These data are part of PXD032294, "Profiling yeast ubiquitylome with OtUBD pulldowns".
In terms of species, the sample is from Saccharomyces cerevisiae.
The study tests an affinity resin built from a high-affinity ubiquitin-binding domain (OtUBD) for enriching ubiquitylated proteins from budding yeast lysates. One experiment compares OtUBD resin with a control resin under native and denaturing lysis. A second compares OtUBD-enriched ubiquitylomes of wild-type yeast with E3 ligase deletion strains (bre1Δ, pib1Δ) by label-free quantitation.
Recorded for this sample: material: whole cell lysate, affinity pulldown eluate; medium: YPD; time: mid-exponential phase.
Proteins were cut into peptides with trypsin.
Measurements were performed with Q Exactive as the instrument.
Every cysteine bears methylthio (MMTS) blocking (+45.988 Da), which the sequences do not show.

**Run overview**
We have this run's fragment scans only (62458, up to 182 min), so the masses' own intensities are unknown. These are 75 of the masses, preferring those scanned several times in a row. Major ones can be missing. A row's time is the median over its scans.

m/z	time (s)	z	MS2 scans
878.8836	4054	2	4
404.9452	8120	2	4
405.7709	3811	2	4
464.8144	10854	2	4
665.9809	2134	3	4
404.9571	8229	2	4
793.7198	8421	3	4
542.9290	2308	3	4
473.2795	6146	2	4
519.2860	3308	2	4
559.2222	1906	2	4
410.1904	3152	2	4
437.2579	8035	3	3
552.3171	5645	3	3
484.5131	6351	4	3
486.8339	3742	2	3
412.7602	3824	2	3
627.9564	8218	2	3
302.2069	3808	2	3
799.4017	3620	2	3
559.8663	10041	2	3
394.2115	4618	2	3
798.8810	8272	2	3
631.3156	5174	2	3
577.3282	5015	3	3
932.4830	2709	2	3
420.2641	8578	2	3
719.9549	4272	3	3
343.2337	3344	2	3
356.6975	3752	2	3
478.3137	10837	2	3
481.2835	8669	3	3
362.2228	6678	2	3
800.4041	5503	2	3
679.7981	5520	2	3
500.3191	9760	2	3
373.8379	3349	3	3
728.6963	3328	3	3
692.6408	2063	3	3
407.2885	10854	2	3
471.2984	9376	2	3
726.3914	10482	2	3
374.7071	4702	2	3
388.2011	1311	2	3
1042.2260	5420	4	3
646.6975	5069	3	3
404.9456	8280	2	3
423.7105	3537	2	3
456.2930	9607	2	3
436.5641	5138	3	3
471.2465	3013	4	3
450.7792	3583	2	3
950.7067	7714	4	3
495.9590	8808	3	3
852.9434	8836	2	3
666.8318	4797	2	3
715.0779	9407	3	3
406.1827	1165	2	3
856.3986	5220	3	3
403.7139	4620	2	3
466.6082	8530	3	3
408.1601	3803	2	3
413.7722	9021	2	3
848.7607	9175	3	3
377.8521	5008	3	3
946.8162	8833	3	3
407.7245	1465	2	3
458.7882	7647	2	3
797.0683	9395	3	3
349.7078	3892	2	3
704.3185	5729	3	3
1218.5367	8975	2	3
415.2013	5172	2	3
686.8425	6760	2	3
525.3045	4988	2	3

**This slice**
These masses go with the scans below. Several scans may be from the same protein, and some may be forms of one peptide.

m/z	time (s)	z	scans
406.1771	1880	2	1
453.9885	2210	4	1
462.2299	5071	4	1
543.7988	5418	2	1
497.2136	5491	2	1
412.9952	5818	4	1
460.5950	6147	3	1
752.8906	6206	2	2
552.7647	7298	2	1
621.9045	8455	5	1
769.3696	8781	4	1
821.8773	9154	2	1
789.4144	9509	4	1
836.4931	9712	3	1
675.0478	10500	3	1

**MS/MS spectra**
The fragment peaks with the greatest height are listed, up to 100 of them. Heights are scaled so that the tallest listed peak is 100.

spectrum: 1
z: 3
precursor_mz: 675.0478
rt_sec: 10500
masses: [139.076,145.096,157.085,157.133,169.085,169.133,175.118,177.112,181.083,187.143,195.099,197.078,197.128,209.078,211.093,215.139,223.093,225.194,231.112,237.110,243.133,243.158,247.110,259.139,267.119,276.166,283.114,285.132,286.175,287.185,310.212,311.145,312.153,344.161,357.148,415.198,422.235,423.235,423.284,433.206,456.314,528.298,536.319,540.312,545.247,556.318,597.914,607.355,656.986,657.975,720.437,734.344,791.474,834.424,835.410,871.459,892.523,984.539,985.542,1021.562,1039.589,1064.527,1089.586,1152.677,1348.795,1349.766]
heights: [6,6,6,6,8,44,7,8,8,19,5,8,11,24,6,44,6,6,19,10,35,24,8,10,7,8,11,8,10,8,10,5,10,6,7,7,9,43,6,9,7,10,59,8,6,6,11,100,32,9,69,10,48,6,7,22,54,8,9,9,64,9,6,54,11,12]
Sequences that fit:
- LESVVM(ox)PVIFTALALFTR [secure]
Source protein: Dolichyl-phosphate-mannose--protein mannosyltransferase 2 (PMT2, P31382)
Peak identities: 607.355 y5, 720.437 y6, 1039.589 y9, 536.319 y4, 1152.677 y10, 892.523 y8, 791.474 y7, 169.133 int. PV-CO, 215.139 a2, 423.235 y3, 243.133 b2, 871.459 b8, 1348.795 y12, 197.128 int. PV, 310.212 int. PVI, 312.153 b3-H2O, 528.298 b5, 286.175 int. SVV, 259.139 y2-NH3, 985.542 b9+i, 984.539 b9, 247.110 int. VM(ox), 276.166 y2, 175.118 y1, 344.161 int. VM(ox)P

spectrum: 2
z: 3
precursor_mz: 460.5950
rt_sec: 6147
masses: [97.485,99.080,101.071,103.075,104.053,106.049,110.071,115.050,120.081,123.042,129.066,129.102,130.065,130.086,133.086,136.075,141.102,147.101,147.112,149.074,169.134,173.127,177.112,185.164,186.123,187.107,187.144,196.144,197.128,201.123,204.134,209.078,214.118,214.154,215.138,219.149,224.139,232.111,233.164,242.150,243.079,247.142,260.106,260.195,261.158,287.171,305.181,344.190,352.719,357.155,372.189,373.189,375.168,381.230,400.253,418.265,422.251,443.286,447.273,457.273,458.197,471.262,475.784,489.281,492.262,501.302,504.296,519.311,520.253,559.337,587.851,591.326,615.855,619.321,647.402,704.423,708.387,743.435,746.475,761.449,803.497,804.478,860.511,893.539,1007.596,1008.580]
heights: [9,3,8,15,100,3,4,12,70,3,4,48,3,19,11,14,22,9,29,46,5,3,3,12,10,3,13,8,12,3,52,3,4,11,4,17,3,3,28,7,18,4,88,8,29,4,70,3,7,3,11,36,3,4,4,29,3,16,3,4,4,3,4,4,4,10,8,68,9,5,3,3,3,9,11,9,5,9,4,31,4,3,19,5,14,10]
Sequences that fit:
- GGMQIFVKTLTGK [secure]
Source protein: Polyubiquitin (UBI4, P0CG63)
Peak identities: 104.053 imm(M), 260.106 int. MQ, 120.081 imm(F), 305.181 y3, 519.311 y5, 204.134 y2, 129.102 y1-H2O, 373.189 int. MQI, 147.112 y1, 261.158 int. IF, 418.265 y4, 233.164 int. IF-CO, 130.086 y1-NH3, 219.149 int. FV-CO, 187.144 int. TL-CO, 115.050 b2, 197.128 int. TL-H2O, 214.154 int. QI-CO, 647.402 y6, 186.123 y2-H2O, 501.302 y5-H2O, 520.253 int. MQIF, 101.071 imm(Q), 242.150 int. QI, 893.539 y8, 559.337 y10-NH3²⁺, 746.475 y7, 247.142 int. FV, 400.253 y4-H2O, 215.138 int. TL, 287.171 y3-H2O, 447.273 y8²⁺, 201.123 y4-NH3²⁺, 187.107 y2-NH3, 232.111 int. MQ-CO

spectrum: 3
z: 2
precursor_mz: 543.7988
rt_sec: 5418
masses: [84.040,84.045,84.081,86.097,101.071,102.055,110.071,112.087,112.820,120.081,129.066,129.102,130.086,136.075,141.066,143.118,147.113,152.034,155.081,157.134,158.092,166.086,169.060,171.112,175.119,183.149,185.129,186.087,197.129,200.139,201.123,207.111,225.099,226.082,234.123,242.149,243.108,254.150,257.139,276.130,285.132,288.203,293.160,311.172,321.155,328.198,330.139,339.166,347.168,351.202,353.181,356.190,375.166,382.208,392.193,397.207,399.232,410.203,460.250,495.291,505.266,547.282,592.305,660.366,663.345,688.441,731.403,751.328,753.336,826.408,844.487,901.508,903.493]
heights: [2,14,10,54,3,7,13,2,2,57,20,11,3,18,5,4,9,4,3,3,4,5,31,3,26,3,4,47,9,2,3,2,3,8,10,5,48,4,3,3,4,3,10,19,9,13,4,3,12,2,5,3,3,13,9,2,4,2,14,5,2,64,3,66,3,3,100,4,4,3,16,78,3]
Sequences that fit:
- GQGLALSLGDR [secure]
Source protein: Coatomer subunit beta (SEC26, P41810)
Peak identities: 731.403 y7, 901.508 y9, 660.366 y6, 547.282 y5, 86.097 imm(L/I), 243.108 b3, 186.087 b2, 169.060 b2-NH3, 175.119 y1, 844.487 y8, 460.250 y4, 84.045 imm(Q-NH3), 328.198 a4, 347.168 y3, 226.082 b3-NH3, 242.149 int. GLA, 185.129 int. LA, 330.139 y3-NH3, 158.092 a2, 143.118 int. GL-CO, 171.112 int. GL, 339.166 b4-NH3, 157.134 int. LA-CO, 225.099 b3-H2O, 201.123 int. LS, 356.190 b4, 101.071 imm(Q), 112.087 imm(R-NH3), 410.203 b5-NH3

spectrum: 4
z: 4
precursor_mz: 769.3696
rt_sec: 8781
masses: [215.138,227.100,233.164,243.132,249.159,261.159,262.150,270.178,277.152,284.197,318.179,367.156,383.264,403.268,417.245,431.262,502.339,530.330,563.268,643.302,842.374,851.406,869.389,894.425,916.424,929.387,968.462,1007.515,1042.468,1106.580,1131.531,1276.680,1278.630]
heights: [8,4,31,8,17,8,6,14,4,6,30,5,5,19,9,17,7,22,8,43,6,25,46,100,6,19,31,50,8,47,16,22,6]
Sequences that fit:
- REELDPEVYLEPASYLQLSDEHANEK [probable]
Source protein: NADPH-dependent diflavin oxidoreductase 1 (TAH18, Q12181)
Peak identities: 869.389 b7, 643.302 b5, 968.462 b8, 851.406 y15²⁺, 929.387 y8, 1131.531 b9, 1042.468 y9, 842.374 y7
Likely co-fragmented peptide: FIGLVLPSYAVDSR [z=2] - 261.159 b2, 262.150 y2, 318.179 b3, 431.262 b4, 530.330 b5, 894.425 y8, 1007.515 y9, 1106.580 y10, 1276.680 y12

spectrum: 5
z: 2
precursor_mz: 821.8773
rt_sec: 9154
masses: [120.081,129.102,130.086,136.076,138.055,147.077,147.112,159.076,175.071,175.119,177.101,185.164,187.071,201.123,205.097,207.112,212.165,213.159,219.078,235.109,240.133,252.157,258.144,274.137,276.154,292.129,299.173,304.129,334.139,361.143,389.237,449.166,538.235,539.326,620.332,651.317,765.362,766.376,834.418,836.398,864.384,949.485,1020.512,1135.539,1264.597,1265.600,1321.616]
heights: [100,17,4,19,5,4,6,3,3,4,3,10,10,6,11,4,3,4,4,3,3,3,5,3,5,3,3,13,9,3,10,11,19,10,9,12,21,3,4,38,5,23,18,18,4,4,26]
Sequences that fit:
- SSFGEDALANLCIEK [secure]
Source protein: Coatomer subunit beta (SEC26, P41810)
Peak identities: 120.081 imm(F), 836.398 y7, 1321.616 y12, 949.485 y8, 765.362 y6, 538.235 y4, 1020.512 y9, 1135.539 y10, 129.102 y1-H2O, 304.129 b3-H2O, 651.317 y5, 449.166 int. FGED, 205.097 int. FG, 187.071 int. GE, 389.237 y3, 334.139 int. FGE, 147.112 y1, 258.144 y2-H2O, 276.154 y2, 1265.600 y11+i, 130.086 y1-NH3, 207.112 int. SF-CO, 147.077 a2, 1264.597 y11, 175.071 b2, 235.109 int. SF, 292.129 int. SFG, 159.076 int. GE-CO, 177.101 int. FG-CO, 299.173 int. LAN

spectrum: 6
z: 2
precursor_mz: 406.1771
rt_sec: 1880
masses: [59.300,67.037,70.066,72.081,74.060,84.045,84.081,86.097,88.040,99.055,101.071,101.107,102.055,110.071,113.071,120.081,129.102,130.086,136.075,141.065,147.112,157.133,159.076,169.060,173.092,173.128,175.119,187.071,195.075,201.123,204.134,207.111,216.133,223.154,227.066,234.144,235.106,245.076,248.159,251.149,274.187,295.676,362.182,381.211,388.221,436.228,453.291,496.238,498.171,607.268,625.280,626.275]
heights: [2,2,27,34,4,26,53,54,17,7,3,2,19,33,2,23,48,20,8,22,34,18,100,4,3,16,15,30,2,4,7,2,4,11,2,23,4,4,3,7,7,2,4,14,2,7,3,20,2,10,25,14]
Sequences that fit:
- DAEDFSK [secure]
Source protein: Dolichyl-phosphate-mannose--protein mannosyltransferase 2 (PMT2, P31382)
Peak identities: 159.076 a2, 84.081 imm(K-NH3), 129.102 y1-H2O, 147.112 y1, 187.071 b2, 84.045 imm(E-H2O), 625.280 y5, 234.144 y2, 120.081 imm(F), 496.238 y4, 130.086 y1-NH3, 102.055 imm(E), 88.040 a1, 381.211 y3, 607.268 y5-H2O, 169.060 b2-H2O, 216.133 y2-H2O, 101.107 imm(K)

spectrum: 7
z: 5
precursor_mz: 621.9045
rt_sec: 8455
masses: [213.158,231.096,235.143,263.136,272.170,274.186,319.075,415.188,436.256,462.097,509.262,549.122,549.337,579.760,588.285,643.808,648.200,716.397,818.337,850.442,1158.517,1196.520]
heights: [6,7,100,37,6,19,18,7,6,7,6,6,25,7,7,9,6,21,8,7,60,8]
Sequences that fit:
- YVILNDVHVDIM(ox)DYIKPATADDEHFR [uncertain]
Source protein: Coatomer subunit beta (SEC26, P41810), if the peptide is right
Peak identities: 235.143 a2, 1158.517 y10, 263.136 b2, 643.808 y11²⁺, 818.337 y6, 588.285 y4, 579.760 y10²⁺, 213.158 int. VI

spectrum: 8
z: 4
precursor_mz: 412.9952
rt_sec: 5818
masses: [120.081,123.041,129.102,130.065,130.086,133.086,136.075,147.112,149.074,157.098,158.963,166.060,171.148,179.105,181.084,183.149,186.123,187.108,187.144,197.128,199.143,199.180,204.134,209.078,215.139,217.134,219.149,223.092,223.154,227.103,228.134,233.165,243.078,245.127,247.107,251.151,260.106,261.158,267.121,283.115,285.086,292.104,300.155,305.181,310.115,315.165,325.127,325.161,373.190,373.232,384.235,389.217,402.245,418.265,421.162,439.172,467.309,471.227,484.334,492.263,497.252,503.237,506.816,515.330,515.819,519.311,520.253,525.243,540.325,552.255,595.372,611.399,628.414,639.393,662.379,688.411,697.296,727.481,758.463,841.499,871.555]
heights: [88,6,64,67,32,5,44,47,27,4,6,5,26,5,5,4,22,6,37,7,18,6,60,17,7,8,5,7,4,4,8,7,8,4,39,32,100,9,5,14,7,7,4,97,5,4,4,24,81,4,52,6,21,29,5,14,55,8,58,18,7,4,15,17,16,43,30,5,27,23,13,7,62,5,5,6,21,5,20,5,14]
Compared with scan 2, this peptide measures about 269.19 Da heavier. Recurring here: that scan's y1, y2, y3, y4 and y5. Moved by the same mass: scan 2's b2 to 384.235 (b4 here).
Sequences that fit:
- LRGGMQIFVKTLTGK [probable]
Source protein: Polyubiquitin (UBI4, P0CG63)
Peak identities: 305.181 y3, 120.081 imm(F), 373.190 int. MQI, 129.102 y1-H2O, 204.134 y2, 384.235 b4, 147.112 y1, 519.311 y5, 130.086 y1-NH3, 418.265 y4, 186.123 y2-H2O, 187.108 y2-NH3, 389.217 int. QIF

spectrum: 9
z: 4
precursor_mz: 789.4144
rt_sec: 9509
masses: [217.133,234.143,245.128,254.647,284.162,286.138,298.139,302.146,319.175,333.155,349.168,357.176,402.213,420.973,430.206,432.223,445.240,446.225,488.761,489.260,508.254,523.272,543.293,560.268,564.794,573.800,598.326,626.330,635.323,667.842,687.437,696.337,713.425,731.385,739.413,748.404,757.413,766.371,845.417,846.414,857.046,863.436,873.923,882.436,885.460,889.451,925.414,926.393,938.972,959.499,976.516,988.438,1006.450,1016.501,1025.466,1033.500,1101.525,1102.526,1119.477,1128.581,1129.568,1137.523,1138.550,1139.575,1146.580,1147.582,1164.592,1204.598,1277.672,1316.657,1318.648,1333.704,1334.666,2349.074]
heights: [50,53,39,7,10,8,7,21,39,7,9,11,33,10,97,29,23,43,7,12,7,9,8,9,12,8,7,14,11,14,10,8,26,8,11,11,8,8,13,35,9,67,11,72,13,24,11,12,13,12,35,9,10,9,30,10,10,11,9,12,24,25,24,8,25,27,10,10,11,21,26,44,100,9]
Sequences that fit: no reliable match

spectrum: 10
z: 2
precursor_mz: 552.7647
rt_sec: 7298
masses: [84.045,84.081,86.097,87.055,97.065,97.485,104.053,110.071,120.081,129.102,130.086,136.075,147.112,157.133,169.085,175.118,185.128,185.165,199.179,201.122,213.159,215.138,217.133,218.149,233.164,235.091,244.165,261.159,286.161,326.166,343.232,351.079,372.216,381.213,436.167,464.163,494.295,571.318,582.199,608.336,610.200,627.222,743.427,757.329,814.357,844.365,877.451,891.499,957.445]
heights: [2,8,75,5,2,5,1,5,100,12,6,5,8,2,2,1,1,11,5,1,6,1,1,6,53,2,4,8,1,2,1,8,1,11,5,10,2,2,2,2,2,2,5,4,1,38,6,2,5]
Sequences that fit:
- FLSCNLYAK [secure]
Source protein: Coatomer subunit beta (SEC26, P41810)
Peak identities: 120.081 imm(F), 86.097 imm(L/I), 233.164 a2, 844.365 y7, 129.102 y1-H2O, 381.213 y3, 464.163 int. LSCN, 147.112 y1, 351.079 int. SCN, 84.081 imm(K-NH3), 261.159 b2, 218.149 y2, 130.086 y1-NH3, 87.055 imm(N), 136.075 imm(Y), 957.445 y8, 757.329 y6, 494.295 y4, 608.336 y5, 201.122 y2-NH3

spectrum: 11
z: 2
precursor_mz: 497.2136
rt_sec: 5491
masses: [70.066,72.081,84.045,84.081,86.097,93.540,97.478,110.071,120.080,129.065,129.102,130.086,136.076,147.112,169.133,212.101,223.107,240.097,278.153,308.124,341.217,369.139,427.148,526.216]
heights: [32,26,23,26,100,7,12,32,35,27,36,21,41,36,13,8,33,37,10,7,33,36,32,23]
Sequences that fit:
- (pyro)-QQEVVCMK [secure]
Source protein: Dolichyl-phosphate-mannose--protein mannosyltransferase 2 (PMT2, P31382)
Peak identities: 240.097 b2, 129.102 y1-H2O, 147.112 y1, 369.139 b3, 427.148 y3, 72.081 imm(V), 84.081 imm(K-NH3), 526.216 y4, 84.045 a1, 130.086 y1-NH3, 278.153 y2, 212.101 a2

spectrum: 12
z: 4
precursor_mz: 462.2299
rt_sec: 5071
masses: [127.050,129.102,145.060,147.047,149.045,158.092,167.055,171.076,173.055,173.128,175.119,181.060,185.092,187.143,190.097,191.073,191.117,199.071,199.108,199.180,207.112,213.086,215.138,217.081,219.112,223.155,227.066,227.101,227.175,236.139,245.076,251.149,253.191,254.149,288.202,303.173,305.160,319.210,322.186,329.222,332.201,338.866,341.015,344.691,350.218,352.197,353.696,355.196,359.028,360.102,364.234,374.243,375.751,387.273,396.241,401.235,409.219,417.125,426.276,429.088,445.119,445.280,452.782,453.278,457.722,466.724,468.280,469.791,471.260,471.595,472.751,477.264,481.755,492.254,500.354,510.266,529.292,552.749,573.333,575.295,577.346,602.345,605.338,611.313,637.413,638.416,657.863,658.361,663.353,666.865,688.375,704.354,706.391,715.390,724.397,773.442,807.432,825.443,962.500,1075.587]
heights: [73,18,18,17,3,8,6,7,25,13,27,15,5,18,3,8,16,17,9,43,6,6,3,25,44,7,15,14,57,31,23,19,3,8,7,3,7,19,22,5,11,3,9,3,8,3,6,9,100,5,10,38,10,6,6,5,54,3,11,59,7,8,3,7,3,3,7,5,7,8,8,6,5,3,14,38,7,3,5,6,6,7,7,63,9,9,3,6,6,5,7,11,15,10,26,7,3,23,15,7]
Sequences that fit:
- GDEDPEKLHTLTTSFR [secure]
Source protein: Dolichyl-phosphate-mannose--protein mannosyltransferase 2 (PMT2, P31382)
Peak identities: 611.313 y5, 409.219 y3, 510.266 y4, 175.119 y1, 724.397 y6, 173.055 b2, 825.443 y7, 322.186 y2, 145.060 a2, 706.391 y6-H2O, 962.500 y8, 715.390 y12²⁺, 355.196 int. PEK, 158.092 y1-NH3, 472.751 y8-H2O²⁺, 305.160 y2-NH3, 602.345 y10²⁺, 1075.587 y9, 529.292 y9-H2O²⁺, 468.280 int. PEKL, 605.338 int. PEKLH, 353.696 y6-H2O²⁺, 477.264 y12³⁺, 666.865 y11²⁺, 360.102 int. DED, 481.755 y8²⁺, 417.125 b4, 457.722 precursor-H2O⁴⁺, 657.863 y11-H2O²⁺, 807.432 y7-H2O, 492.254 y4-H2O, 352.197 int. LHT, 552.749 b10-H2O²⁺

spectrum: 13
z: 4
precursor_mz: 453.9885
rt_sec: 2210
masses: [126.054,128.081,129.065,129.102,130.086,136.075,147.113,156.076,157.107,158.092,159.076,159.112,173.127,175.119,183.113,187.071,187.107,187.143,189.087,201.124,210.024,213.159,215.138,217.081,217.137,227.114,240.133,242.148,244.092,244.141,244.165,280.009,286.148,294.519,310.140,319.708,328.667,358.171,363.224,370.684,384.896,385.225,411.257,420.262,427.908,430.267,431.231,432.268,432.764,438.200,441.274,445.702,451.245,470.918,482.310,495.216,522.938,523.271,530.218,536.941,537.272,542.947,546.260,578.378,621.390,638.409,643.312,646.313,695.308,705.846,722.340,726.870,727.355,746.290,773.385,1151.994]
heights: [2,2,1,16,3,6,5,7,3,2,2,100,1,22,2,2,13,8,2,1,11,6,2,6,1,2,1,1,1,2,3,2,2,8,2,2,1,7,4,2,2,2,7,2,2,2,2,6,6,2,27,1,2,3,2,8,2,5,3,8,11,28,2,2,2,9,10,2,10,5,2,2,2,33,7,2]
Sequences that fit:
- SVTDEERDSRPPIRR [favoured]
Source protein: Coatomer subunit beta (SEC26, P41810), if the peptide is right
Peak identities: 159.112 a2, 542.947 y13³⁺, 441.274 y7²⁺, 175.119 y1, 187.107 b2, 638.409 y5, 294.519 y7³⁺, 432.764 y7-NH3²⁺, 432.268 y7-H2O²⁺, 217.081 int. TD, 470.918 y11³⁺, 157.107 y1-H2O, 530.218 int. DEER, 189.087 int. TD-CO, 384.896 y9³⁺, 244.141 int. SR, 319.708 y5²⁺, 427.908 y10³⁺, 183.113 int. VT-H2O, 158.092 y1-NH3, 286.148 int. ER, 201.124 int. VT, 173.127 int. VT-CO

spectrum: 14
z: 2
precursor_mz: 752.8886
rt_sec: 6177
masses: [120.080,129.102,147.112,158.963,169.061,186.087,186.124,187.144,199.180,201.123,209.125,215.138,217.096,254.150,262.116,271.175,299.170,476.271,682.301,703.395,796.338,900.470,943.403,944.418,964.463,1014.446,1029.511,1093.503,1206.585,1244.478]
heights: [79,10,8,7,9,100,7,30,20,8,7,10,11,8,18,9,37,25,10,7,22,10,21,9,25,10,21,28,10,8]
Sequences that fit:
- ANILENM(ox)VQTLDK [secure]
Source protein: Coatomer subunit beta (SEC26, P41810)
Peak identities: 186.087 b2, 299.170 b3, 187.144 int. TL-CO, 1093.503 y9, 476.271 y4, 964.463 y8, 1029.511 b9, 1206.585 y10, 129.102 y1-H2O, 900.470 y8-CH4SO, 215.138 int. TL, 271.175 a3, 169.061 b2-NH3, 147.112 y1, 703.395 y6

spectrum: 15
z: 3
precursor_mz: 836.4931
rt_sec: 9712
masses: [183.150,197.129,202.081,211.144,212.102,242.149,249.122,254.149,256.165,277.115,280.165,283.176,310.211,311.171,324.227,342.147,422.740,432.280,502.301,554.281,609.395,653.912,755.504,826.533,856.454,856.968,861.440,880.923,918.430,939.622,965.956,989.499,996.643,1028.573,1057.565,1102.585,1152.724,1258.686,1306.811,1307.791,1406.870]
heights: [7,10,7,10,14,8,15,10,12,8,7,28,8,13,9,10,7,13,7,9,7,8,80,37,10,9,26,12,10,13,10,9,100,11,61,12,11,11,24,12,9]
Sequences that fit:
- EFLNKPM(ox)ILVGPGVGLAPLLSVVK [probable]
Source protein: NADPH-dependent diflavin oxidoreductase 1 (TAH18, Q12181)
Peak identities: 996.643 y10, 755.504 y7, 826.533 y8, 1306.811 y14, 249.122 a2, 212.102 int. GPG, 432.280 y4, 311.171 int. VGPG, 939.622 y9, 1102.585 b9, 1152.724 y12, 1258.686 b11, 211.144 int. PL, 254.149 int. VGP, 989.499 b8, 324.227 int. PLL, 277.115 b2, 242.149 int. GLA, 653.912 y14²⁺, 609.395 int. PLLSVV, 183.150 int. PL-CO

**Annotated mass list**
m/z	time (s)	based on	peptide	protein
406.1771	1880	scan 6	DAEDFSK	PMT2
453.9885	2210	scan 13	SVTDEERDSRPPIRR (uncertain)	SEC26, if the peptide is right
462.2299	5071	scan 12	GDEDPEKLHTLTTSFR	PMT2
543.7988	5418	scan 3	GQGLALSLGDR	SEC26
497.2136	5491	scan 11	(pyro)-QQEVVCMK	PMT2
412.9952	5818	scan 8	LRGGMQIFVKTLTGK	UBI4
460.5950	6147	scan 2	GGMQIFVKTLTGK	UBI4
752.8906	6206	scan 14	ANILENM(ox)VQTLDK	SEC26
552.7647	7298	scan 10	FLSCNLYAK	SEC26
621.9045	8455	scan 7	YVILNDVHVDIM(ox)DYIKPATADDEHFR (uncertain)	SEC26, if the peptide is right
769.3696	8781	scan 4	REELDPEVYLEPASYLQLSDEHANEK	TAH18
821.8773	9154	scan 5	SSFGEDALANLCIEK	SEC26
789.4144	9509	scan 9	not assigned	-
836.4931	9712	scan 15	EFLNKPM(ox)ILVGPGVGLAPLLSVVK	TAH18
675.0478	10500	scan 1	LESVVM(ox)PVIFTALALFTR	PMT2

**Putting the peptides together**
- Scans 1, 6, 11 and 12: 4 peptides of Dolichyl-phosphate-mannose--protein mannosyltransferase 2 (PMT2, P31382). These scans cover residues 44-50, 62-79, 467-482 and 506-513 of its 759 residues.
- Scans 2 and 8: 2 peptides of Polyubiquitin (UBI4, P0CG63). These scans cover residues 73-87 of its 381 residues.
- Scans 3, 5, 10 and 14: 4 peptides of Coatomer subunit beta (SEC26, P41810). These scans cover residues 437-449, 907-930 and 947-957 of its 973 residues. Scans 7 and 13 may belong here too.
- Scans 4 and 15: 2 peptides of NADPH-dependent diflavin oxidoreductase 1 (TAH18, Q12181). These scans cover residues 187-212 and 473-496 of its 623 residues.